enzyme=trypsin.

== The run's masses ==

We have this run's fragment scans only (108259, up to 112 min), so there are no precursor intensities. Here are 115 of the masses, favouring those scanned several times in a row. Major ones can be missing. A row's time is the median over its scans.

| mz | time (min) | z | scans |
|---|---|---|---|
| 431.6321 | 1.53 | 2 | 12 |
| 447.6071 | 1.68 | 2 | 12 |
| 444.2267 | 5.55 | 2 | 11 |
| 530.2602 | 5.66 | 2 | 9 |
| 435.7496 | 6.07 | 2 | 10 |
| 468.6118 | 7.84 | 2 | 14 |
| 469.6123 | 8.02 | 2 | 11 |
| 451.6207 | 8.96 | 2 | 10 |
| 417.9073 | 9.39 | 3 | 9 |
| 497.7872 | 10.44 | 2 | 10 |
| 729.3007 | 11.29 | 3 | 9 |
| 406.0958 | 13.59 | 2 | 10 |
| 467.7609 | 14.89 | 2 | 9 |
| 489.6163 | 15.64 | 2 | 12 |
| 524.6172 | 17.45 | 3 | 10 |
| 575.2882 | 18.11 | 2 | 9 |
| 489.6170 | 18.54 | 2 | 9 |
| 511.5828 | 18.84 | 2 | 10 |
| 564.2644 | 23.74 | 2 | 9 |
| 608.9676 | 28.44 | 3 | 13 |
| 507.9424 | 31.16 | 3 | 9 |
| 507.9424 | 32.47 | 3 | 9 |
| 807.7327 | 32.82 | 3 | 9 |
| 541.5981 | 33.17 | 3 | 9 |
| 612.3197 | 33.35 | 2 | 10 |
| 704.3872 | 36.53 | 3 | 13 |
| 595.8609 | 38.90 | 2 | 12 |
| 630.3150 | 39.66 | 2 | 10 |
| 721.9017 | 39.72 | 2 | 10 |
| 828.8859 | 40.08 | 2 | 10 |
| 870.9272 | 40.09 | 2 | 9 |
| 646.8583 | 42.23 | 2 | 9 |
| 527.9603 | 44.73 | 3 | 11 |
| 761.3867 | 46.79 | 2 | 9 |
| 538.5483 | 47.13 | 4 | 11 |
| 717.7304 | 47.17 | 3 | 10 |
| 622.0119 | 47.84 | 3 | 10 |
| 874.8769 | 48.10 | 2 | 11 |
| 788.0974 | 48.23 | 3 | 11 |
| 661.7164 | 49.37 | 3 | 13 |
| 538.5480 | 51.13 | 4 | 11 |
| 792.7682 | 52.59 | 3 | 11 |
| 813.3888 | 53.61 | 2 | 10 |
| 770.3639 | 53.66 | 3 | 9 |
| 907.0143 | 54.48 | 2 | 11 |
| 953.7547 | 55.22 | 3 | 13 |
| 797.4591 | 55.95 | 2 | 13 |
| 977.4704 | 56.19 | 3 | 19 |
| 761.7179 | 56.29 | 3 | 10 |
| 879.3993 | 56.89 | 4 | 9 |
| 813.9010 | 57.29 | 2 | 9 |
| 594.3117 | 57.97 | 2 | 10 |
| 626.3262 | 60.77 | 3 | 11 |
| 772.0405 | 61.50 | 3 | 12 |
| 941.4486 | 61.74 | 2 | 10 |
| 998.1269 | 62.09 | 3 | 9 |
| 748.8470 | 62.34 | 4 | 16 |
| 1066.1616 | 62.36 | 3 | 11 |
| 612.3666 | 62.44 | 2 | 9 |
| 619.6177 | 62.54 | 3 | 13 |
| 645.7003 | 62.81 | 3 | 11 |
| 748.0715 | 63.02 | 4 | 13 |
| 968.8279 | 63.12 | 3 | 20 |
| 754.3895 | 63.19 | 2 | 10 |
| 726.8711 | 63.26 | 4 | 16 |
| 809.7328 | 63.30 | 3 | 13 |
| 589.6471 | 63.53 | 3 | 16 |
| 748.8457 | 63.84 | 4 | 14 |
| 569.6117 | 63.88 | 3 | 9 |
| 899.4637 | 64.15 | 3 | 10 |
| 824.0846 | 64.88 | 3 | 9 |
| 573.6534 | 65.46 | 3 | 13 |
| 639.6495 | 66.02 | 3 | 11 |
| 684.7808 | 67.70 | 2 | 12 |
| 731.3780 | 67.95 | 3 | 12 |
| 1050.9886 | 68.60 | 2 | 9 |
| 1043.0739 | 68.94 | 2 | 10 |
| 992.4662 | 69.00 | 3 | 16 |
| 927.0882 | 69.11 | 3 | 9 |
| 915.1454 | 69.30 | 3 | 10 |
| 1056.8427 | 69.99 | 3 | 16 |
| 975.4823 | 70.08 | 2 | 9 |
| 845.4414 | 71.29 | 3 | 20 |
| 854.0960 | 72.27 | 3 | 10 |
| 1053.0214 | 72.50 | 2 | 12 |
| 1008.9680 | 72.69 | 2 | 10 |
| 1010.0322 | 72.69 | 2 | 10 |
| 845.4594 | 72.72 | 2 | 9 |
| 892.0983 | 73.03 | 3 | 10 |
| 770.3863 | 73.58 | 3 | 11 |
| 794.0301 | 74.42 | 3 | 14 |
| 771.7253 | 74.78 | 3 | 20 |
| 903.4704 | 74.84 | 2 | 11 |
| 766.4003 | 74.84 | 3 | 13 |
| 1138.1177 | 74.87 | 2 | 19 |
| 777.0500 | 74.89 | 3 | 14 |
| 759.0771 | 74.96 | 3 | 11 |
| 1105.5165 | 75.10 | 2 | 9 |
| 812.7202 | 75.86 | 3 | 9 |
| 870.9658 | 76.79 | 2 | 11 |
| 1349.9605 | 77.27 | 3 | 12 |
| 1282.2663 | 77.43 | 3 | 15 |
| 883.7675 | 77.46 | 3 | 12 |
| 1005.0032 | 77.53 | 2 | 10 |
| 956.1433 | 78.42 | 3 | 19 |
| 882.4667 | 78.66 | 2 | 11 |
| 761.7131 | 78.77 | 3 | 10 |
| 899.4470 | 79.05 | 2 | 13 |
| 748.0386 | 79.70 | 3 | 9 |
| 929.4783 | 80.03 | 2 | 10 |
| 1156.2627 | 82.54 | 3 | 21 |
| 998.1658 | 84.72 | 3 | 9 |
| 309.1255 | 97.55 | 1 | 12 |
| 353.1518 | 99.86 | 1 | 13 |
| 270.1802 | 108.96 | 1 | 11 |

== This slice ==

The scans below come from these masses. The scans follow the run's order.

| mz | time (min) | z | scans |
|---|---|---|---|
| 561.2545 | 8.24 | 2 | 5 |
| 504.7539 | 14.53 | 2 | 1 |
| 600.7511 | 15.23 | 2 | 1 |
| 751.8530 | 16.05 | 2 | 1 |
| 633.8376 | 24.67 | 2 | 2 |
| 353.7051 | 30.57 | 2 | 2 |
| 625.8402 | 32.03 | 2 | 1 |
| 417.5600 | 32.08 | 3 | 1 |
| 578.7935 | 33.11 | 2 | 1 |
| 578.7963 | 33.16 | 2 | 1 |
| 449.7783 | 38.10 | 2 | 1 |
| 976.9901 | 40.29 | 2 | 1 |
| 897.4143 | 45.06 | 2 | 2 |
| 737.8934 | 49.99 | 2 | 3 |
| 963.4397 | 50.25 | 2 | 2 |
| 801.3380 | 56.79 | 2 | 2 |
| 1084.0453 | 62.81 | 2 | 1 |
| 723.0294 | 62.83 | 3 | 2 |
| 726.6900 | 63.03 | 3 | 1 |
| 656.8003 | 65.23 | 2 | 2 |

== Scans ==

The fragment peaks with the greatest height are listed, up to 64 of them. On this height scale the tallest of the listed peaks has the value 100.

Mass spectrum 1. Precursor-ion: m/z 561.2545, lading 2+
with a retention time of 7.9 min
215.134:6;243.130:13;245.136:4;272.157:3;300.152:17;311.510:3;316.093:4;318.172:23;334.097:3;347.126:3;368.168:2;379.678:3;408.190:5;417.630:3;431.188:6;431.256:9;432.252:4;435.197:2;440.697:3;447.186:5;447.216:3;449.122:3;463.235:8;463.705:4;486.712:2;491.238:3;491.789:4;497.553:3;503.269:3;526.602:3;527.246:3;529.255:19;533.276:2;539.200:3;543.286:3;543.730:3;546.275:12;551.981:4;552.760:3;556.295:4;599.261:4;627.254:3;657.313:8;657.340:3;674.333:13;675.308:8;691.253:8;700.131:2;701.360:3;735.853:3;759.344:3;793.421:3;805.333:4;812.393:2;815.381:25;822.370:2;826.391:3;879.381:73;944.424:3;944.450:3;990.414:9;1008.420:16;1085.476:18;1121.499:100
Sequence: IEGM[+15.9949]EDIGGGK, 99%
Fragment ions:
215.134:6 "a2";243.130:13 "b2";245.136:4 "?";272.157:3 "a3";300.152:17 "b3";311.510:3 "?";316.093:4 "?";318.172:23 "y4";334.097:3 "?";347.126:3 "?";368.168:2 "?";379.678:3 "?";408.190:5 "?";417.630:3 "?";431.188:6 "y9-H2O(2+)";431.256:9 "y5";432.252:4 "?";435.197:2 "?";440.697:3 "?";447.186:5 "b4";447.216:3 "?";449.122:3 "?";463.235:8 "?";463.705:4 "?";486.712:2 "?";491.238:3 "?";491.789:4 "?";497.553:3 "?";503.269:3 "?";526.602:3 "?";527.246:3 "?";529.255:19 "y6-NH3";533.276:2 "?";539.200:3 "?";543.286:3 "?";543.730:3 "?";546.275:12 "?";551.981:4 "?";552.760:3 "?";556.295:4 "?";599.261:4 "?";627.254:3 "b6-CH4SO";657.313:8 "y7-H2O";657.340:3 "?";674.333:13 "?";675.308:8 "?";691.253:8 "b6";700.131:2 "?";701.360:3 "?";735.853:3 "?";759.344:3 "?";793.421:3 "?";805.333:4 "y8-NH3";812.393:2 "?";815.381:25 "y9-CH4SO";822.370:2 "?";826.391:3 "?";879.381:73 "y9";944.424:3 "y10-CH4SO";944.450:3 "?";990.414:9 "y10-H2O";1008.420:16 "y10";1085.476:18 "?";1121.499:100 "precursor"

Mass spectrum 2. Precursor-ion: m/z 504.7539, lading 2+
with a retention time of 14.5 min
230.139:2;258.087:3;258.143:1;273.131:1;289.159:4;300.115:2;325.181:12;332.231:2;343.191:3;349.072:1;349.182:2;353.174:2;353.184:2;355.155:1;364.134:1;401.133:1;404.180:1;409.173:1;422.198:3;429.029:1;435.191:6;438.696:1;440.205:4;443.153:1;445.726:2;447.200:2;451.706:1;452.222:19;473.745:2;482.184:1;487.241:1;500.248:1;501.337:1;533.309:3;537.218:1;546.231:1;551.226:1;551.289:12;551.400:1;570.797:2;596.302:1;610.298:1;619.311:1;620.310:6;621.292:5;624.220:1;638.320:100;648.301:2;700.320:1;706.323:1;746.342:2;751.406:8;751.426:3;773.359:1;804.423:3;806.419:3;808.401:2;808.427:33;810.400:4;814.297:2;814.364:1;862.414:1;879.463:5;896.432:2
Sequence: EAGISVYNR, 99%
Fragment ions:
230.139:2 "?";258.087:3 "?";258.143:1 "int(GIS)";273.131:1 "?";289.159:4 "y2";300.115:2 "?";325.181:12 "?";332.231:2 "?";343.191:3 "?";349.072:1 "?";349.182:2 "?";353.174:2 "?";353.184:2 "b4-H2O";355.155:1 "?";364.134:1 "?";401.133:1 "?";404.180:1 "?";409.173:1 "?";422.198:3 "?";429.029:1 "?";435.191:6 "y3-NH3";438.696:1 "?";440.205:4 "?";443.153:1 "?";445.726:2 "?";447.200:2 "?";451.706:1 "?";452.222:19 "y3";473.745:2 "?";482.184:1 "?";487.241:1 "?";500.248:1 "?";501.337:1 "?";533.309:3 "?";537.218:1 "?";546.231:1 "?";551.226:1 "?";551.289:12 "y4";551.400:1 "?";570.797:2 "?";596.302:1 "?";610.298:1 "?";619.311:1 "?";620.310:6 "y5-H2O";621.292:5 "y5-NH3";624.220:1 "?";638.320:100 "y5";648.301:2 "?";700.320:1 "?";706.323:1 "?";746.342:2 "?";751.406:8 "y6";751.426:3 "?";773.359:1 "?";804.423:3 "?";806.419:3 "?";808.401:2 "?";808.427:33 "y7";810.400:4 "?";814.297:2 "?";814.364:1 "?";862.414:1 "?";879.463:5 "y8";896.432:2 "?"

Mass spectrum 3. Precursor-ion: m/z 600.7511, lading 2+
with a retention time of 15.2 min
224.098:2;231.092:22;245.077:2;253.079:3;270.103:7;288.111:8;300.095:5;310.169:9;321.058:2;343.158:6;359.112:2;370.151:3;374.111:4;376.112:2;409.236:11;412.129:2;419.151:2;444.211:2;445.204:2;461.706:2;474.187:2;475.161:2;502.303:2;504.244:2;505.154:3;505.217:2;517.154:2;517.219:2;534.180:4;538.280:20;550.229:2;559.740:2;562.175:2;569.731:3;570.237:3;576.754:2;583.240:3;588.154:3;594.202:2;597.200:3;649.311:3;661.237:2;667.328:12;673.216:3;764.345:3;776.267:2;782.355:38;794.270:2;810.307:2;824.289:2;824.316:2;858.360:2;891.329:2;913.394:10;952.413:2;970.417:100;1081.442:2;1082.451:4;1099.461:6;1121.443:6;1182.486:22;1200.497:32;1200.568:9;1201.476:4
Sequence: TEGMDEEVYK, 99%
Fragment ions:
224.098:2 "?";231.092:22 "?";245.077:2 "int(DE)";253.079:3 "?";270.103:7 "?";288.111:8 "?";300.095:5 "?";310.169:9 "?";321.058:2 "?";343.158:6 "?";359.112:2 "?";370.151:3 "?";374.111:4 "?";376.112:2 "?";409.236:11 "?";412.129:2 "?";419.151:2 "?";444.211:2 "?";445.204:2 "?";461.706:2 "?";474.187:2 "?";475.161:2 "?";502.303:2 "?";504.244:2 "?";505.154:3 "int(MDEE)";505.217:2 "?";517.154:2 "?";517.219:2 "?";534.180:4 "b5";538.280:20 "y4";550.229:2 "y9(2+)";559.740:2 "?";562.175:2 "?";569.731:3 "?";570.237:3 "?";576.754:2 "?";583.240:3 "?";588.154:3 "?";594.202:2 "?";597.200:3 "?";649.311:3 "y5-H2O";661.237:2 "?";667.328:12 "y5";673.216:3 "?";764.345:3 "y6-H2O";776.267:2 "?";782.355:38 "y6";794.270:2 "?";810.307:2 "?";824.289:2 "?";824.316:2 "?";858.360:2 "?";891.329:2 "b8";913.394:10 "y7";952.413:2 "y8-H2O";970.417:100 "y8";1081.442:2 "y9-H2O";1082.451:4 "y9-NH3";1099.461:6 "y9";1121.443:6 "?";1182.486:22 "?";1200.497:32 "precursor";1200.568:9 "?";1201.476:4 "?"

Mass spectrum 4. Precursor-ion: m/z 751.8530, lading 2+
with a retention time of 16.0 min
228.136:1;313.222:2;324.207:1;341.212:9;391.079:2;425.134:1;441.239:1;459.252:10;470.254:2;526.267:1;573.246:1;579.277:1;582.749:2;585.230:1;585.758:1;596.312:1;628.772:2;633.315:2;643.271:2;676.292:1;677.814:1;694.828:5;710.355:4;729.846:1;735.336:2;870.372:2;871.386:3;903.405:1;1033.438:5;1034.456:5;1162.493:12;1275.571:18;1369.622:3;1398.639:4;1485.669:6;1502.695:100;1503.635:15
Sequence: NLLEYC[+57.0215]NHPGGTK, 99%
Fragment ions:
228.136:1 "b2";313.222:2 "a3";324.207:1 "?";341.212:9 "b3";391.079:2 "?";425.134:1 "?";441.239:1 "y5-H2O";459.252:10 "y5";470.254:2 "b4";526.267:1 "?";573.246:1 "y10-NH3(2+)";579.277:1 "y6-NH3";582.749:2 "?";585.230:1 "?";585.758:1 "?";596.312:1 "y6";628.772:2 "?";633.315:2 "b5";643.271:2 "?";676.292:1 "?";677.814:1 "?";694.828:5 "y12(2+)";710.355:4 "y7";729.846:1 "?";735.336:2 "?";870.372:2 "y8";871.386:3 "?";903.405:1 "?";1033.438:5 "y9";1034.456:5 "?";1162.493:12 "y10";1275.571:18 "y11";1369.622:3 "?";1398.639:4 "?";1485.669:6 "?";1502.695:100 "precursor";1503.635:15 "?"

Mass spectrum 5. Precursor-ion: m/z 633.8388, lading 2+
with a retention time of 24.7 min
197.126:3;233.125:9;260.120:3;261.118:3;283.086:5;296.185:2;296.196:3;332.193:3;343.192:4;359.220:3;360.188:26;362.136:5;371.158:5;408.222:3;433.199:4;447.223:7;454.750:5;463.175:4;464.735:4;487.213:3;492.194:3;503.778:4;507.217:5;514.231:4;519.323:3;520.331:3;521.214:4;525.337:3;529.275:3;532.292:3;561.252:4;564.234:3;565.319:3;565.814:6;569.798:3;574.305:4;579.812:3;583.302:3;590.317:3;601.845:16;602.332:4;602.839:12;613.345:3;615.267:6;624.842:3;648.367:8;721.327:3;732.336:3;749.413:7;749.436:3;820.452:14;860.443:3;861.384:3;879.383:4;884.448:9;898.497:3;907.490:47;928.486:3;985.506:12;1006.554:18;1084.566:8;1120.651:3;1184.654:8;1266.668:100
Sequence: M[+15.9949]LVSATEMLKK, 99%
Fragment ions:
197.126:3 "b2-CH4SO";233.125:9 "a2";260.120:3 "int(SAT)";261.118:3 "?";283.086:5 "?";296.185:2 "?";296.196:3 "b3-CH4SO";332.193:3 "a3";343.192:4 "?";359.220:3 "?";360.188:26 "b3";362.136:5 "int(TEM)";371.158:5 "?";408.222:3 "?";433.199:4 "?";447.223:7 "b4";454.750:5 "?";463.175:4 "?";464.735:4 "?";487.213:3 "?";492.194:3 "?";503.778:4 "y9(2+)";507.217:5 "?";514.231:4 "?";519.323:3 "y4";520.331:3 "?";521.214:4 "?";525.337:3 "?";529.275:3 "?";532.292:3 "?";561.252:4 "?";564.234:3 "?";565.319:3 "?";565.814:6 "?";569.798:3 "?";574.305:4 "?";579.812:3 "?";583.302:3 "?";590.317:3 "?";601.845:16 "?";602.332:4 "?";602.839:12 "?";613.345:3 "?";615.267:6 "?";624.842:3 "precursor-H2O(2+)";648.367:8 "y5";721.327:3 "?";732.336:3 "?";749.413:7 "y6";749.436:3 "?";820.452:14 "y7";860.443:3 "?";861.384:3 "b8-H2O";879.383:4 "b8";884.448:9 "?";898.497:3 "?";907.490:47 "y8";928.486:3 "?";985.506:12 "?";1006.554:18 "y9";1084.566:8 "?";1120.651:3 "?";1184.654:8 "?";1266.668:100 "precursor"

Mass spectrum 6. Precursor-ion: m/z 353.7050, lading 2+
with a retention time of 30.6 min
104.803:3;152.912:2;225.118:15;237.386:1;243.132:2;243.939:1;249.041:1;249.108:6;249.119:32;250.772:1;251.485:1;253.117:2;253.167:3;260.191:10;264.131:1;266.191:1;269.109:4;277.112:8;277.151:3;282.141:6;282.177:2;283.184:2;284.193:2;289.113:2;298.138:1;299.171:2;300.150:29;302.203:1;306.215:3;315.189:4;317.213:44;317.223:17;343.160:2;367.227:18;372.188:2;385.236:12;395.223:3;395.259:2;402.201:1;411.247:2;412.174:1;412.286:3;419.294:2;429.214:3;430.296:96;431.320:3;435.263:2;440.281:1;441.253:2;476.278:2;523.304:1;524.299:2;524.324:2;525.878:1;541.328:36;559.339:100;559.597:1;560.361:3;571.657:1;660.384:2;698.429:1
Sequence: unassigned

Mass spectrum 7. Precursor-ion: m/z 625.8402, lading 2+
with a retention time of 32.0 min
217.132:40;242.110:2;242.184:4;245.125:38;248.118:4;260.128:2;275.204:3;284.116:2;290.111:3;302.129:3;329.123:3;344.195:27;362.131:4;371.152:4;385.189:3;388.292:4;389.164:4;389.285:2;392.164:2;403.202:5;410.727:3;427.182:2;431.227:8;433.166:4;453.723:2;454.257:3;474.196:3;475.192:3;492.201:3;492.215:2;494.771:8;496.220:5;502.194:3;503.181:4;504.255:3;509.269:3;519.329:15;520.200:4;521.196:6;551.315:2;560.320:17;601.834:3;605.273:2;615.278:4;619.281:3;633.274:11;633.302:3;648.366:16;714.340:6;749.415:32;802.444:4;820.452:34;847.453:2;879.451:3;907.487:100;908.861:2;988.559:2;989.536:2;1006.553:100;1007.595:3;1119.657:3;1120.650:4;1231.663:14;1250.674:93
Against scan 5, the neutral mass is about 16.00 Da lighter. The peaks in common include that scan's y4, y5, y6, y7, y8 and y9. Shifted by that mass: that scan's b3 to 344.195, b4 to 431.227.
Sequence: MLVSATEMLKK, 99%
Fragment ions:
217.132:40 "a2";242.110:2 "?";242.184:4 "int(LK)";245.125:38 "b2";248.118:4 "?";260.128:2 "?";275.204:3 "y2";284.116:2 "?";290.111:3 "?";302.129:3 "?";329.123:3 "?";344.195:27 "b3";362.131:4 "?";371.152:4 "?";385.189:3 "?";388.292:4 "y3";389.164:4 "int(SATE)";389.285:2 "?";392.164:2 "?";403.202:5 "?";410.727:3 "y7(2+)";427.182:2 "?";431.227:8 "b4";433.166:4 "?";453.723:2 "?";454.257:3 "y8(2+)";474.196:3 "?";475.192:3 "?";492.201:3 "?";492.215:2 "?";494.771:8 "y9-H2O(2+)";496.220:5 "?";502.194:3 "?";503.181:4 "?";504.255:3 "?";509.269:3 "?";519.329:15 "y4";520.200:4 "?";521.196:6 "?";551.315:2 "y10-H2O(2+)";560.320:17 "y10(2+)";601.834:3 "?";605.273:2 "?";615.278:4 "?";619.281:3 "?";633.274:11 "?";633.302:3 "?";648.366:16 "y5";714.340:6 "b7-H2O";749.415:32 "y6";802.444:4 "y7-H2O";820.452:34 "y7";847.453:2 "?";879.451:3 "?";907.487:100 "y8";908.861:2 "?";988.559:2 "y9-H2O";989.536:2 "y9-NH3";1006.553:100 "y9";1007.595:3 "?";1119.657:3 "y10";1120.650:4 "?";1231.663:14 "?";1250.674:93 "precursor"

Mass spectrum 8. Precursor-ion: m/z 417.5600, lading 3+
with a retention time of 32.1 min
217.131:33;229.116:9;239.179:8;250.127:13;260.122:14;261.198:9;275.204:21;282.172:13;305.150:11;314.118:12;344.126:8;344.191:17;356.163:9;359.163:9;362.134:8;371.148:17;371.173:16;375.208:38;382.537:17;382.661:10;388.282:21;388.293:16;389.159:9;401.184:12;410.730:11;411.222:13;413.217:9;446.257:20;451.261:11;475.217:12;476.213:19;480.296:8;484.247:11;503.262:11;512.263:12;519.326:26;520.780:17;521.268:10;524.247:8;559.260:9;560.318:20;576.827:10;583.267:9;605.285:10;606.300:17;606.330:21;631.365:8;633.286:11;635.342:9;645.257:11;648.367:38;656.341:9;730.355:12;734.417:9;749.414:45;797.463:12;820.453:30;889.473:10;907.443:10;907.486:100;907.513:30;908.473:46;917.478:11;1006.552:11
Same neutral mass as scan 7, at another charge and at about the same time. Recurring here: that scan's y4, y5, y6, y7, y7(2+), y8, y9 and y10(2+).
Sequence: MLVSATEMLKK, 99%
Fragment ions:
217.131:33 "a2";229.116:9 "?";239.179:8 "?";250.127:13 "?";260.122:14 "int(SAT)";261.198:9 "?";275.204:21 "y2";282.172:13 "?";305.150:11 "?";314.118:12 "?";344.126:8 "int(TEM-H2O)";344.191:17 "b3";356.163:9 "?";359.163:9 "?";362.134:8 "int(TEM)";371.148:17 "?";371.173:16 "?";375.208:38 "y6(2+)";382.537:17 "?";382.661:10 "?";388.282:21 "?";388.293:16 "y3";389.159:9 "int(SATE)";401.184:12 "?";410.730:11 "y7(2+)";411.222:13 "?";413.217:9 "b4-H2O";446.257:20 "?";451.261:11 "?";475.217:12 "int(TEML)";476.213:19 "?";480.296:8 "?";484.247:11 "b5-H2O";503.262:11 "?";512.263:12 "?";519.326:26 "y4";520.780:17 "?";521.268:10 "?";524.247:8 "?";559.260:9 "?";560.318:20 "y10(2+)";576.827:10 "?";583.267:9 "?";605.285:10 "?";606.300:17 "?";606.330:21 "?";631.365:8 "?";633.286:11 "?";635.342:9 "?";645.257:11 "?";648.367:38 "y5";656.341:9 "?";730.355:12 "?";734.417:9 "?";749.414:45 "y6";797.463:12 "?";820.453:30 "y7";889.473:10 "y8-H2O";907.443:10 "?";907.486:100 "y8";907.513:30 "?";908.473:46 "?";917.478:11 "?";1006.552:11 "y9"

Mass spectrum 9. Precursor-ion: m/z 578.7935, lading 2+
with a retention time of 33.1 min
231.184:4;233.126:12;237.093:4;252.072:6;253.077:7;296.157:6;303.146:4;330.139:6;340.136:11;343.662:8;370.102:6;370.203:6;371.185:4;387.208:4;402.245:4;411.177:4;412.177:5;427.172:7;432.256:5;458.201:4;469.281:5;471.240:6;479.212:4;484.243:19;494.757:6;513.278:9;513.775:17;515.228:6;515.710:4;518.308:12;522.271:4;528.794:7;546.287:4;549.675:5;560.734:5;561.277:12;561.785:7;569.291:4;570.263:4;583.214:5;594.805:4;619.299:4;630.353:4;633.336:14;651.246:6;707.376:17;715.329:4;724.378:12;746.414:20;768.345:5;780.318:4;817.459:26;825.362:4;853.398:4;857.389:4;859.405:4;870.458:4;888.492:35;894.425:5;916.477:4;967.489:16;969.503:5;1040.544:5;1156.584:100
Sequence: MHAAIDVIMR, 99%
Fragment ions:
231.184:4 "?";233.126:12 "?";237.093:4 "?";252.072:6 "?";253.077:7 "?";296.157:6 "?";303.146:4 "?";330.139:6 "?";340.136:11 "b3";343.662:8 "?";370.102:6 "?";370.203:6 "?";371.185:4 "?";387.208:4 "?";402.245:4 "?";411.177:4 "b4";412.177:5 "?";427.172:7 "?";432.256:5 "?";458.201:4 "?";469.281:5 "?";471.240:6 "?";479.212:4 "?";484.243:19 "?";494.757:6 "?";513.278:9 "y9(2+)";513.775:17 "?";515.228:6 "?";515.710:4 "?";518.308:12 "y4";522.271:4 "?";528.794:7 "?";546.287:4 "?";549.675:5 "?";560.734:5 "?";561.277:12 "?";561.785:7 "?";569.291:4 "?";570.263:4 "?";583.214:5 "?";594.805:4 "?";619.299:4 "?";630.353:4 "?";633.336:14 "y5";651.246:6 "?";707.376:17 "?";715.329:4 "?";724.378:12 "?";746.414:20 "y6";768.345:5 "?";780.318:4 "?";817.459:26 "y7";825.362:4 "?";853.398:4 "?";857.389:4 "?";859.405:4 "?";870.458:4 "?";888.492:35 "y8";894.425:5 "?";916.477:4 "?";967.489:16 "?";969.503:5 "?";1040.544:5 "?";1156.584:100 "precursor"

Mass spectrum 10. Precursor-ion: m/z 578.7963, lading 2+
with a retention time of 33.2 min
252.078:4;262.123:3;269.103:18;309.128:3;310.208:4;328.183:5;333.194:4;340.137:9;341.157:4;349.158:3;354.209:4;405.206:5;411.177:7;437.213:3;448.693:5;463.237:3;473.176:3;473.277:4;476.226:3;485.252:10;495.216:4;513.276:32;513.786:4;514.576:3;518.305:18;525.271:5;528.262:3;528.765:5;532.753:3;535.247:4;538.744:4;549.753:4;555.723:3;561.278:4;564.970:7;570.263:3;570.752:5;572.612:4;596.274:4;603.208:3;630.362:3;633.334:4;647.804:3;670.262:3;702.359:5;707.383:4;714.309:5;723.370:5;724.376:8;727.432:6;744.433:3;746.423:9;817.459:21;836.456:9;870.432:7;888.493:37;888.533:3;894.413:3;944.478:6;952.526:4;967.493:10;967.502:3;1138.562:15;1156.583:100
Same precursor as scan 9 and at about the same time. The peaks in common include that scan's b3, b4, y4, y5, y6, y7, y8 and y9(2+).
Sequence: MHAAIDVIMR, 99%
Fragment ions:
252.078:4 "?";262.123:3 "?";269.103:18 "b2";309.128:3 "?";310.208:4 "?";328.183:5 "int(IDV)";333.194:4 "?";340.137:9 "b3";341.157:4 "?";349.158:3 "?";354.209:4 "?";405.206:5 "?";411.177:7 "b4";437.213:3 "?";448.693:5 "?";463.237:3 "?";473.176:3 "?";473.277:4 "?";476.226:3 "?";485.252:10 "?";495.216:4 "?";513.276:32 "y9(2+)";513.786:4 "?";514.576:3 "?";518.305:18 "y4";525.271:5 "?";528.262:3 "?";528.765:5 "?";532.753:3 "?";535.247:4 "?";538.744:4 "?";549.753:4 "?";555.723:3 "?";561.278:4 "?";564.970:7 "?";570.263:3 "?";570.752:5 "?";572.612:4 "?";596.274:4 "?";603.208:3 "?";630.362:3 "?";633.334:4 "y5";647.804:3 "?";670.262:3 "?";702.359:5 "?";707.383:4 "?";714.309:5 "?";723.370:5 "?";724.376:8 "?";727.432:6 "?";744.433:3 "?";746.423:9 "y6";817.459:21 "y7";836.456:9 "?";870.432:7 "?";888.493:37 "y8";888.533:3 "?";894.413:3 "?";944.478:6 "?";952.526:4 "?";967.493:10 "?";967.502:3 "?";1138.562:15 "?";1156.583:100 "precursor"

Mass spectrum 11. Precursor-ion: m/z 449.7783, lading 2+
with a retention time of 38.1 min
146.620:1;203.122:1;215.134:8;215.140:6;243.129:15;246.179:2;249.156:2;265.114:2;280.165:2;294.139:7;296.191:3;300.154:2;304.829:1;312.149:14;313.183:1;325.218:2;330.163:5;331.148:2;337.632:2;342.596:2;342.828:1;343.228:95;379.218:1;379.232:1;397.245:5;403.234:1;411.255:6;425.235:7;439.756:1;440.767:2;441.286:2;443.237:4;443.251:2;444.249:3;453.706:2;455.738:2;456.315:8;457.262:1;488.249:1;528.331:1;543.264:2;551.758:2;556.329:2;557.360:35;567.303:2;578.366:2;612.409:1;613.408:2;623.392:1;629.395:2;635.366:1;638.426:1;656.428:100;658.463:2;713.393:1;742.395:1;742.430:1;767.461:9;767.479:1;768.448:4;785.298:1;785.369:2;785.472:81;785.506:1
Sequence: IEVTIPVK, 99%
Fragment ions:
146.620:1 "?";203.122:1 "?";215.134:8 "?";215.140:6 "a2";243.129:15 "b2";246.179:2 "y2";249.156:2 "?";265.114:2 "?";280.165:2 "?";294.139:7 "?";296.191:3 "?";300.154:2 "?";304.829:1 "?";312.149:14 "?";313.183:1 "?";325.218:2 "y3-H2O";330.163:5 "int(EVT)";331.148:2 "?";337.632:2 "?";342.596:2 "?";342.828:1 "?";343.228:95 "y3";379.218:1 "?";379.232:1 "?";397.245:5 "?";403.234:1 "?";411.255:6 "int(VTIP)";425.235:7 "b4-H2O";439.756:1 "?";440.767:2 "?";441.286:2 "?";443.237:4 "?";443.251:2 "b4";444.249:3 "?";453.706:2 "?";455.738:2 "?";456.315:8 "y4";457.262:1 "?";488.249:1 "?";528.331:1 "a5";543.264:2 "?";551.758:2 "?";556.329:2 "b5";557.360:35 "y5";567.303:2 "?";578.366:2 "?";612.409:1 "?";613.408:2 "?";623.392:1 "?";629.395:2 "?";635.366:1 "b6-H2O";638.426:1 "y6-H2O";656.428:100 "y6";658.463:2 "?";713.393:1 "?";742.395:1 "?";742.430:1 "?";767.461:9 "y7-H2O";767.479:1 "?";768.448:4 "y7-NH3";785.298:1 "?";785.369:2 "?";785.472:81 "y7";785.506:1 "?"

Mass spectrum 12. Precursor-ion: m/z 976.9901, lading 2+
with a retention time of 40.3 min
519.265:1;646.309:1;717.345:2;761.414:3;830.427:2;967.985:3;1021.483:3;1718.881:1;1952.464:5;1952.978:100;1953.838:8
Sequence: YALADKVTAGEDSITVDGK, 60%
Fragment ions:
519.265:1 "?";646.309:1 "?";717.345:2 "?";761.414:3 "b7";830.427:2 "?";967.985:3 "precursor-H2O(2+)";1021.483:3 "?";1718.881:1 "y17";1952.464:5 "?";1952.978:100 "precursor";1953.838:8 "?"

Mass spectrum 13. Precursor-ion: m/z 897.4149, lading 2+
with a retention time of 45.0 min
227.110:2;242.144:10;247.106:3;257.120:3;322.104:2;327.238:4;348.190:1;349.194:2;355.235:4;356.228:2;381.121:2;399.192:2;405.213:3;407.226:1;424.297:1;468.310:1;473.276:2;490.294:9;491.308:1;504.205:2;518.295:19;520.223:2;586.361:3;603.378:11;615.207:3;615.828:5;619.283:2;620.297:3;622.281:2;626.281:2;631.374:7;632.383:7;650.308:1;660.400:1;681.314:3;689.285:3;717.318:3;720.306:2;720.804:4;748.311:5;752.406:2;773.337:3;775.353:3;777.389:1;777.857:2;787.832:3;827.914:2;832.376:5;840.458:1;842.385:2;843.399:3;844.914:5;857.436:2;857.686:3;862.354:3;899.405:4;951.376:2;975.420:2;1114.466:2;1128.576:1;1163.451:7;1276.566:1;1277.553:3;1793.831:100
Sequence: IGAIYIGDENEGYTAAH, 90%
Fragment ions:
227.110:2 "y2";242.144:10 "b3";247.106:3 "?";257.120:3 "?";322.104:2 "?";327.238:4 "a4";348.190:1 "?";349.194:2 "?";355.235:4 "b4";356.228:2 "?";381.121:2 "?";399.192:2 "y4";405.213:3 "?";407.226:1 "?";424.297:1 "?";468.310:1 "?";473.276:2 "?";490.294:9 "?";491.308:1 "?";504.205:2 "?";518.295:19 "b5";520.223:2 "?";586.361:3 "?";603.378:11 "?";615.207:3 "?";615.828:5 "?";619.283:2 "y6";620.297:3 "?";622.281:2 "?";626.281:2 "?";631.374:7 "b6";632.383:7 "?";650.308:1 "?";660.400:1 "?";681.314:3 "?";689.285:3 "?";717.318:3 "?";720.306:2 "y13(2+)";720.804:4 "?";748.311:5 "y7";752.406:2 "?";773.337:3 "?";775.353:3 "?";777.389:1 "?";777.857:2 "?";787.832:3 "?";827.914:2 "?";832.376:5 "y16-NH3(2+)";840.458:1 "?";842.385:2 "?";843.399:3 "?";844.914:5 "?";857.436:2 "?";857.686:3 "?";862.354:3 "y8";899.405:4 "?";951.376:2 "?";975.420:2 "?";1114.466:2 "?";1128.576:1 "?";1163.451:7 "y11";1276.566:1 "y12";1277.553:3 "?";1793.831:100 "precursor"

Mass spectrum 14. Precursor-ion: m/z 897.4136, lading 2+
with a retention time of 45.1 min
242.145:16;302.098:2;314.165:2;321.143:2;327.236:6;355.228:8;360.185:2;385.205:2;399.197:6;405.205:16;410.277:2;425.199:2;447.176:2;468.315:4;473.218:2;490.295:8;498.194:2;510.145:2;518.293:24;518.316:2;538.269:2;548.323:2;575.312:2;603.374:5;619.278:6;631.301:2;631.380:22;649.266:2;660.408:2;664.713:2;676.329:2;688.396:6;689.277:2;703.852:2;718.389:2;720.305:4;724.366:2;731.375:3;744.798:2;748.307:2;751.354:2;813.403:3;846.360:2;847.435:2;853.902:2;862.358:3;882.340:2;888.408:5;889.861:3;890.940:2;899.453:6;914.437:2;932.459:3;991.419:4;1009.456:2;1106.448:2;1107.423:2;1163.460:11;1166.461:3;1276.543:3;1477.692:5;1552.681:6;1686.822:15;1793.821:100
The same precursor as scan 13 and at about the same time. The peaks in common include that scan's b6, y4, y6, y7, y8, y11, y12 and y13(2+).
Sequence: IGAIYIGDENEGYTAAH, 99%
Fragment ions:
242.145:16 "b3";302.098:2 "int(GDE)";314.165:2 "?";321.143:2 "?";327.236:6 "a4";355.228:8 "b4";360.185:2 "?";385.205:2 "?";399.197:6 "y4";405.205:16 "?";410.277:2 "?";425.199:2 "?";447.176:2 "?";468.315:4 "?";473.218:2 "?";490.295:8 "a5";498.194:2 "?";510.145:2 "?";518.293:24 "b5";518.316:2 "?";538.269:2 "?";548.323:2 "?";575.312:2 "?";603.374:5 "?";619.278:6 "y6";631.301:2 "?";631.380:22 "b6";649.266:2 "?";660.408:2 "a7";664.713:2 "?";676.329:2 "?";688.396:6 "b7";689.277:2 "?";703.852:2 "?";718.389:2 "?";720.305:4 "y13(2+)";724.366:2 "?";731.375:3 "?";744.798:2 "?";748.307:2 "y7";751.354:2 "?";813.403:3 "?";846.360:2 "?";847.435:2 "?";853.902:2 "?";862.358:3 "y8";882.340:2 "?";888.408:5 "precursor-H2O(2+)";889.861:3 "?";890.940:2 "?";899.453:6 "?";914.437:2 "?";932.459:3 "b9";991.419:4 "y9";1009.456:2 "?";1106.448:2 "y10";1107.423:2 "?";1163.460:11 "y11";1166.461:3 "?";1276.543:3 "y12";1477.692:5 "?";1552.681:6 "y14";1686.822:15 "?";1793.821:100 "precursor"

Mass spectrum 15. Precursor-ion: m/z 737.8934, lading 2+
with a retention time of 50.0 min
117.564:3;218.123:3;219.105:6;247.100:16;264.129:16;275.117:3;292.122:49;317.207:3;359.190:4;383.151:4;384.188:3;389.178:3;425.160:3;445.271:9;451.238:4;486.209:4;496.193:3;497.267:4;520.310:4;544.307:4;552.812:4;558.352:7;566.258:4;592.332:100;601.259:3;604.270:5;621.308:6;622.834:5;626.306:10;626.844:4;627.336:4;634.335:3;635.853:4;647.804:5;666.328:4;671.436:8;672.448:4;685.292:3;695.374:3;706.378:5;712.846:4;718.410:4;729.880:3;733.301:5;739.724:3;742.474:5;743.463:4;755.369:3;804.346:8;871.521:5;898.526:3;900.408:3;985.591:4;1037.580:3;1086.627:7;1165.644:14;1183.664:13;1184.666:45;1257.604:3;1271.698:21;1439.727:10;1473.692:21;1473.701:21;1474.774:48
Sequence: [+57.0215]-FSPTNEALIGAAVK, 90%
Fragment ions:
117.564:3 "?";218.123:3 "?";219.105:6 "?";247.100:16 "?";264.129:16 "a2";275.117:3 "?";292.122:49 "b2";317.207:3 "?";359.190:4 "?";383.151:4 "?";384.188:3 "?";389.178:3 "b3";425.160:3 "?";445.271:9 "y5";451.238:4 "?";486.209:4 "?";496.193:3 "?";497.267:4 "?";520.310:4 "?";544.307:4 "?";552.812:4 "?";558.352:7 "y6";566.258:4 "?";592.332:100 "y12(2+)";601.259:3 "?";604.270:5 "b5";621.308:6 "?";622.834:5 "?";626.306:10 "int(PTNEAL)";626.844:4 "y13-H2O(2+)";627.336:4 "y13-NH3(2+)";634.335:3 "?";635.853:4 "y13(2+)";647.804:5 "?";666.328:4 "?";671.436:8 "y7";672.448:4 "?";685.292:3 "?";695.374:3 "?";706.378:5 "?";712.846:4 "?";718.410:4 "?";729.880:3 "?";733.301:5 "b6";739.724:3 "?";742.474:5 "y8";743.463:4 "?";755.369:3 "?";804.346:8 "b7";871.521:5 "y9";898.526:3 "?";900.408:3 "b8-NH3";985.591:4 "?";1037.580:3 "?";1086.627:7 "y11";1165.644:14 "y12-H2O";1183.664:13 "y12";1184.666:45 "?";1257.604:3 "?";1271.698:21 "?";1439.727:10 "?";1473.692:21 "?";1473.701:21 "?";1474.774:48 "precursor"

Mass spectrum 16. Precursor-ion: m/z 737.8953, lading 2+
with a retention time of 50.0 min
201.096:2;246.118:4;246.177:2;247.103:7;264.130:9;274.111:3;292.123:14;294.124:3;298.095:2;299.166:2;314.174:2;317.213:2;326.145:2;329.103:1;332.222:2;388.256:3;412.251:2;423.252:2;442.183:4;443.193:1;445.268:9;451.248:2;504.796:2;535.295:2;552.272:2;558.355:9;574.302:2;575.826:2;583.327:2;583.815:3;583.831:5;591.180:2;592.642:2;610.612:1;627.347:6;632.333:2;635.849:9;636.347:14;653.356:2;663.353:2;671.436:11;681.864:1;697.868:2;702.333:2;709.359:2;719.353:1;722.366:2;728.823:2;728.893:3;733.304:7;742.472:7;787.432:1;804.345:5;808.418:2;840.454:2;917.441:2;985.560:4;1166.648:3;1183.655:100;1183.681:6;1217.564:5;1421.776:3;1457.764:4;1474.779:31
Same precursor as scan 15 and at about the same time. Shared peaks include scan 15's b6, b7, y5, y6, y7, y8, y12 and y13(2+).
Sequence: [+57.0215]-FSPTNEALIGAAVK, 90%
Fragment ions:
201.096:2 "?";246.118:4 "?";246.177:2 "y2";247.103:7 "?";264.130:9 "a2";274.111:3 "b2-H2O";292.123:14 "b2";294.124:3 "?";298.095:2 "?";299.166:2 "int(GAAV)";314.174:2 "?";317.213:2 "y3";326.145:2 "?";329.103:1 "?";332.222:2 "?";388.256:3 "y4";412.251:2 "?";423.252:2 "?";442.183:4 "?";443.193:1 "?";445.268:9 "y5";451.248:2 "?";504.796:2 "?";535.295:2 "y11-NH3(2+)";552.272:2 "?";558.355:9 "y6";574.302:2 "?";575.826:2 "?";583.327:2 "y12-H2O(2+)";583.815:3 "?";583.831:5 "y12-NH3(2+)";591.180:2 "?";592.642:2 "?";610.612:1 "?";627.347:6 "y13-NH3(2+)";632.333:2 "?";635.849:9 "y13(2+)";636.347:14 "?";653.356:2 "?";663.353:2 "?";671.436:11 "y7";681.864:1 "?";697.868:2 "?";702.333:2 "?";709.359:2 "?";719.353:1 "?";722.366:2 "?";728.823:2 "?";728.893:3 "precursor-H2O(2+)";733.304:7 "b6";742.472:7 "y8";787.432:1 "?";804.345:5 "b7";808.418:2 "?";840.454:2 "?";917.441:2 "b8";985.560:4 "y10";1166.648:3 "y12-NH3";1183.655:100 "?";1183.681:6 "y12";1217.564:5 "?";1421.776:3 "?";1457.764:4 "?";1474.779:31 "precursor"

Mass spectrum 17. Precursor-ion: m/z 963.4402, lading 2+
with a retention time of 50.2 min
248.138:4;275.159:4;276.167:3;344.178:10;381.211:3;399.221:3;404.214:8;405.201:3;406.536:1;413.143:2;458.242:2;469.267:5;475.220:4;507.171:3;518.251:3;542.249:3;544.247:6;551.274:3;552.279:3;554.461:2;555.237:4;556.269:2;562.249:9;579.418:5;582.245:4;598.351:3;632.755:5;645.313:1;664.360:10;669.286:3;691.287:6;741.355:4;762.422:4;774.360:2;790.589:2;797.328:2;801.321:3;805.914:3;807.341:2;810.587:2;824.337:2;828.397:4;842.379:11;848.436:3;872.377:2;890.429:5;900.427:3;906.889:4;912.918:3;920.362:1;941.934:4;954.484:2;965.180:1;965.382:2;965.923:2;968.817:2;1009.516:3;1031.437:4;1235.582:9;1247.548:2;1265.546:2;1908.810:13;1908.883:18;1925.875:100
Sequence: LETMSENNEDVLFEAGK, 99%
Fragment ions:
248.138:4 "?";275.159:4 "?";276.167:3 "?";344.178:10 "b3";381.211:3 "?";399.221:3 "?";404.214:8 "y4";405.201:3 "?";406.536:1 "?";413.143:2 "?";458.242:2 "?";469.267:5 "?";475.220:4 "b4";507.171:3 "?";518.251:3 "?";542.249:3 "?";544.247:6 "b5-H2O";551.274:3 "y5";552.279:3 "y10-H2O(2+)";554.461:2 "?";555.237:4 "?";556.269:2 "?";562.249:9 "b5";579.418:5 "?";582.245:4 "?";598.351:3 "?";632.755:5 "?";645.313:1 "?";664.360:10 "y6";669.286:3 "?";691.287:6 "b6";741.355:4 "?";762.422:4 "?";774.360:2 "?";790.589:2 "?";797.328:2 "?";801.321:3 "?";805.914:3 "?";807.341:2 "?";810.587:2 "?";824.337:2 "?";828.397:4 "?";842.379:11 "y15(2+)";848.436:3 "?";872.377:2 "?";890.429:5 "?";900.427:3 "?";906.889:4 "y16(2+)";912.918:3 "?";920.362:1 "?";941.934:4 "?";954.484:2 "?";965.180:1 "?";965.382:2 "?";965.923:2 "?";968.817:2 "?";1009.516:3 "?";1031.437:4 "?";1235.582:9 "y11";1247.548:2 "?";1265.546:2 "?";1908.810:13 "?";1908.883:18 "?";1925.875:100 "?"

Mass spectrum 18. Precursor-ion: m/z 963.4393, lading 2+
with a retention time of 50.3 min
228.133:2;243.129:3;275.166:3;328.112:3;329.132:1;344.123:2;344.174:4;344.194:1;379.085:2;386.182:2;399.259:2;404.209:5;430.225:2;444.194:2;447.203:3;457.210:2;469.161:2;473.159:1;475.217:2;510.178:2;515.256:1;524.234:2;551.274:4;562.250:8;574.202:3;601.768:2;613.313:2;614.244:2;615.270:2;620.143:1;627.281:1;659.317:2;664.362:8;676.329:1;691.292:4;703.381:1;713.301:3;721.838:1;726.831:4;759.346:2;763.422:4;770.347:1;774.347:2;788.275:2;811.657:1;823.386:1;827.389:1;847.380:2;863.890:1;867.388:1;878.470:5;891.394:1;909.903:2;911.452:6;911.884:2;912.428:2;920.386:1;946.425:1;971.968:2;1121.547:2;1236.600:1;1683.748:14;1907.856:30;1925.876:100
Same precursor as scan 17 and at about the same time. Recurring here: scan 17's b3, b4, b5, b6, y4, y5 and y6.
Sequence: LETMSENNEDVLFEAGK, 99%
Fragment ions:
228.133:2 "?";243.129:3 "b2";275.166:3 "y3";328.112:3 "?";329.132:1 "?";344.123:2 "?";344.174:4 "b3";344.194:1 "?";379.085:2 "?";386.182:2 "?";399.259:2 "?";404.209:5 "y4";430.225:2 "?";444.194:2 "?";447.203:3 "?";457.210:2 "b4-H2O";469.161:2 "?";473.159:1 "?";475.217:2 "b4";510.178:2 "?";515.256:1 "?";524.234:2 "?";551.274:4 "y5";562.250:8 "b5";574.202:3 "?";601.768:2 "?";613.313:2 "?";614.244:2 "?";615.270:2 "?";620.143:1 "?";627.281:1 "?";659.317:2 "?";664.362:8 "y6";676.329:1 "?";691.292:4 "b6";703.381:1 "?";713.301:3 "?";721.838:1 "?";726.831:4 "?";759.346:2 "?";763.422:4 "y7";770.347:1 "?";774.347:2 "?";788.275:2 "?";811.657:1 "?";823.386:1 "?";827.389:1 "?";847.380:2 "?";863.890:1 "?";867.388:1 "?";878.470:5 "y8";891.394:1 "?";909.903:2 "?";911.452:6 "?";911.884:2 "?";912.428:2 "?";920.386:1 "?";946.425:1 "?";971.968:2 "?";1121.547:2 "y10";1236.600:1 "?";1683.748:14 "y15";1907.856:30 "?";1925.876:100 "precursor"

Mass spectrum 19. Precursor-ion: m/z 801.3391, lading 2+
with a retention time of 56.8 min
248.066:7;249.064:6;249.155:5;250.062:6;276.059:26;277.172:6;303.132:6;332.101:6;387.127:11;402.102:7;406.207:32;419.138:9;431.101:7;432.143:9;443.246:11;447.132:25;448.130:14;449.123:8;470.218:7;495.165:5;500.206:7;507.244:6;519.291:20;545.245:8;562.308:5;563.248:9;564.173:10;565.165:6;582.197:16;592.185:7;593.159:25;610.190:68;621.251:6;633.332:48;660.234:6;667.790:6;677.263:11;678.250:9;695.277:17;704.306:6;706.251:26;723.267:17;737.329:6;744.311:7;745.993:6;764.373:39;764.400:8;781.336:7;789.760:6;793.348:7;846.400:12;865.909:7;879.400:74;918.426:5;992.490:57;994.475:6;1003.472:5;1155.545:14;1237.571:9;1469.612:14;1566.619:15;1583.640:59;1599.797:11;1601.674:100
Sequence: DC[+57.0215]GNYLDMNLGMAK, 99%
Fragment ions:
248.066:7 "a2";249.064:6 "?";249.155:5 "?";250.062:6 "?";276.059:26 "b2";277.172:6 "?";303.132:6 "?";332.101:6 "int(C[+57.0215]GN)";387.127:11 "?";402.102:7 "?";406.207:32 "y4";419.138:9 "?";431.101:7 "?";432.143:9 "?";443.246:11 "?";447.132:25 "b4";448.130:14 "?";449.123:8 "?";470.218:7 "?";495.165:5 "int(C[+57.0215]GNY)";500.206:7 "?";507.244:6 "?";519.291:20 "y5";545.245:8 "?";562.308:5 "?";563.248:9 "?";564.173:10 "?";565.165:6 "?";582.197:16 "a5";592.185:7 "b5-H2O";593.159:25 "b5-NH3";610.190:68 "b5";621.251:6 "?";633.332:48 "y6";660.234:6 "?";667.790:6 "?";677.263:11 "?";678.250:9 "?";695.277:17 "a6";704.306:6 "?";706.251:26 "b6-NH3";723.267:17 "b6";737.329:6 "?";744.311:7 "?";745.993:6 "?";764.373:39 "y7";764.400:8 "?";781.336:7 "?";789.760:6 "?";793.348:7 "?";846.400:12 "?";865.909:7 "?";879.400:74 "y8";918.426:5 "?";992.490:57 "y9";994.475:6 "?";1003.472:5 "?";1155.545:14 "y10";1237.571:9 "?";1469.612:14 "y13-NH3";1566.619:15 "?";1583.640:59 "?";1599.797:11 "?";1601.674:100 "?"

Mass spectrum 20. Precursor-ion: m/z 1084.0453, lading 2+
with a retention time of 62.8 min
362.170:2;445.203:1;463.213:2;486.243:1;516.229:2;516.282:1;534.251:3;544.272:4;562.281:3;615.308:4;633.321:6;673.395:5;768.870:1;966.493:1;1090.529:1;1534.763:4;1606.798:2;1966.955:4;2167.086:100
Sequence: TVFDVAPAYLC[+57.0215]AADGAELRK, 90%
Fragment ions:
362.170:2 "int(VFD)";445.203:1 "b4-H2O";463.213:2 "b4";486.243:1 "?";516.229:2 "?";516.282:1 "?";534.251:3 "?";544.272:4 "b5-H2O";562.281:3 "b5";615.308:4 "b6-H2O";633.321:6 "b6";673.395:5 "y6";768.870:1 "?";966.493:1 "?";1090.529:1 "y10";1534.763:4 "y14";1606.798:2 "?";1966.955:4 "y18";2167.086:100 "precursor"

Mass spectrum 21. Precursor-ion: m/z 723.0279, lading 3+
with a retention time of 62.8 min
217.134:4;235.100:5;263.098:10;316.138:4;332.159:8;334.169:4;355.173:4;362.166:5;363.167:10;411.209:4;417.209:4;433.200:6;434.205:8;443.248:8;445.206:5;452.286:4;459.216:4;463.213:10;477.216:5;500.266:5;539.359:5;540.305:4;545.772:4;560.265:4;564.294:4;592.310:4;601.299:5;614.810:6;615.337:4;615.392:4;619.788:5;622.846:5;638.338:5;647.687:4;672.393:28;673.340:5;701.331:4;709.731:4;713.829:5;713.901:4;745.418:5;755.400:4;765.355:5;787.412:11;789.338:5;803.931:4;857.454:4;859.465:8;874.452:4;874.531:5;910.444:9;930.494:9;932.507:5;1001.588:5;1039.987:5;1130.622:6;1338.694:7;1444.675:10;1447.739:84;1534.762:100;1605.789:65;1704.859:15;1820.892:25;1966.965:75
Same neutral mass as scan 20, in a different charge state and at about the same time. Shared peaks include scan 20's b4, y14 and y18.
Sequence: TVFDVAPAYLC[+57.0215]AADGAELRK, 90%
Fragment ions:
217.134:4 "?";235.100:5 "?";263.098:10 "int(FD)";316.138:4 "?";332.159:8 "int(PAY)";334.169:4 "?";355.173:4 "?";362.166:5 "int(VFD)";363.167:10 "?";411.209:4 "?";417.209:4 "?";433.200:6 "?";434.205:8 "?";443.248:8 "?";445.206:5 "b4-H2O";452.286:4 "?";459.216:4 "?";463.213:10 "b4";477.216:5 "?";500.266:5 "?";539.359:5 "?";540.305:4 "?";545.772:4 "y10(2+)";560.265:4 "?";564.294:4 "?";592.310:4 "?";601.299:5 "?";614.810:6 "?";615.337:4 "?";615.392:4 "?";619.788:5 "?";622.846:5 "?";638.338:5 "?";647.687:4 "?";672.393:28 "?";673.340:5 "?";701.331:4 "?";709.731:4 "?";713.829:5 "?";713.901:4 "?";745.418:5 "?";755.400:4 "?";765.355:5 "?";787.412:11 "?";789.338:5 "?";803.931:4 "?";857.454:4 "?";859.465:8 "y8";874.452:4 "?";874.531:5 "?";910.444:9 "y17(2+)";930.494:9 "y9";932.507:5 "?";1001.588:5 "?";1039.987:5 "?";1130.622:6 "?";1338.694:7 "?";1444.675:10 "?";1447.739:84 "?";1534.762:100 "y14";1605.789:65 "y15";1704.859:15 "y16";1820.892:25 "?";1966.965:75 "y18"

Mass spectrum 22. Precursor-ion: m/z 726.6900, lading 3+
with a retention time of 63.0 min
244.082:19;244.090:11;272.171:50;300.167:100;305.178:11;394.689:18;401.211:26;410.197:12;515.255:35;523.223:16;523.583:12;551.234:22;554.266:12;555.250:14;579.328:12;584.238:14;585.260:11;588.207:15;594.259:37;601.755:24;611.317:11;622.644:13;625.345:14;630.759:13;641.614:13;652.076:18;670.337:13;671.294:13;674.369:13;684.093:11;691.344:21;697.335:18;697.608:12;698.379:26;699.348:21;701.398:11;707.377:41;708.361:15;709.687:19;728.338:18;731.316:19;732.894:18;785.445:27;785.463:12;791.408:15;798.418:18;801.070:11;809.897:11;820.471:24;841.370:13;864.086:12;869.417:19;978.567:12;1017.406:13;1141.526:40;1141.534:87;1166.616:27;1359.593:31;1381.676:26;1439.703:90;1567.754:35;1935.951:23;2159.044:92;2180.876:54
Sequence: ELN[+0.9840]RPSC[+57.0215]QDTGVLQFWVK, 55% or ELNRPSC[+57.0215]Q[+0.9840]DTGVLQFWVK, 15%
The fragments leave the site open.
Fragment ions for the first candidate:
244.082:19 "?";244.090:11 "?";272.171:50 "?";300.167:100 "?";305.178:11 "?";394.689:18 "?";401.211:26 "?";410.197:12 "?";515.255:35 "?";523.223:16 "?";523.583:12 "?";551.234:22 "b9(2+)";554.266:12 "?";555.250:14 "?";579.328:12 "y4";584.238:14 "?";585.260:11 "?";588.207:15 "?";594.259:37 "?";601.755:24 "b10(2+)";611.317:11 "b5";622.644:13 "?";625.345:14 "?";630.759:13 "?";641.614:13 "?";652.076:18 "?";670.337:13 "?";671.294:13 "b12-NH3(2+)";674.369:13 "?";684.093:11 "?";691.344:21 "?";697.335:18 "?";697.608:12 "?";698.379:26 "?";699.348:21 "?";701.398:11 "?";707.377:41 "y5";708.361:15 "?";709.687:19 "?";728.338:18 "?";731.316:19 "?";732.894:18 "?";785.445:27 "?";785.463:12 "?";791.408:15 "?";798.418:18 "?";801.070:11 "?";809.897:11 "?";820.471:24 "y6";841.370:13 "?";864.086:12 "?";869.417:19 "?";978.567:12 "?";1017.406:13 "?";1141.526:40 "?";1141.534:87 "?";1166.616:27 "?";1359.593:31 "?";1381.676:26 "?";1439.703:90 "?";1567.754:35 "y13";1935.951:23 "y16";2159.044:92 "?";2180.876:54 "?"

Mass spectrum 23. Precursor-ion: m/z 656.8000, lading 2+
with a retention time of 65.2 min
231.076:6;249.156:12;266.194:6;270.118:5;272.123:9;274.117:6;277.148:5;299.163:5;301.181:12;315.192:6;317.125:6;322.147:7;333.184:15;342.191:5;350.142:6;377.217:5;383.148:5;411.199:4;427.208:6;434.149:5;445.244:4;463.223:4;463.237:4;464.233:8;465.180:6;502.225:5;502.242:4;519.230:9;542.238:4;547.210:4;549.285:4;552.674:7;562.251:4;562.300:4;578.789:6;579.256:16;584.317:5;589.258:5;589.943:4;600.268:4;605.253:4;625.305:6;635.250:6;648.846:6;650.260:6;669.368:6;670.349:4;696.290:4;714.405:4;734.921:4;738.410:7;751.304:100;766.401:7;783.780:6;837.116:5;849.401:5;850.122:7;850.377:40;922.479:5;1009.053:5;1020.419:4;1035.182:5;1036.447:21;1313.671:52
Sequence: no peptide assigned

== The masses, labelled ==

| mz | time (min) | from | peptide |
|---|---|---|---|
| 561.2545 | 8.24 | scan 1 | IEGM[+15.9949]EDIGGGK |
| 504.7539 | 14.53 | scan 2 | EAGISVYNR |
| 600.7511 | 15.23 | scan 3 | TEGMDEEVYK |
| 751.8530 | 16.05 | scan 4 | NLLEYC[+57.0215]NHPGGTK |
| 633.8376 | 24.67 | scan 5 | M[+15.9949]LVSATEMLKK |
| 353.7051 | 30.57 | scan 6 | unassigned |
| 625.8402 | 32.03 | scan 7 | MLVSATEMLKK |
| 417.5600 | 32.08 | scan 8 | MLVSATEMLKK |
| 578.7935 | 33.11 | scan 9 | MHAAIDVIMR |
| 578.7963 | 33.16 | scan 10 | MHAAIDVIMR |
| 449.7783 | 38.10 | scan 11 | IEVTIPVK |
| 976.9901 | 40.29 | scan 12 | YALADKVTAGEDSITVDGK (uncertain) |
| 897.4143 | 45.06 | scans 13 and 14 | IGAIYIGDENEGYTAAH |
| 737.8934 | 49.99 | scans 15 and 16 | [+57.0215]-FSPTNEALIGAAVK |
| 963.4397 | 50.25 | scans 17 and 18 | LETMSENNEDVLFEAGK |
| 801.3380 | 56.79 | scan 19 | DC[+57.0215]GNYLDMNLGMAK |
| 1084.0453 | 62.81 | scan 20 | TVFDVAPAYLC[+57.0215]AADGAELRK |
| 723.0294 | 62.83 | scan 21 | TVFDVAPAYLC[+57.0215]AADGAELRK |
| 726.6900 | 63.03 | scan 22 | ELN[+0.9840]RPSC[+57.0215]QDTGVLQFWVK (uncertain) |
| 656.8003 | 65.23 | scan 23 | unassigned |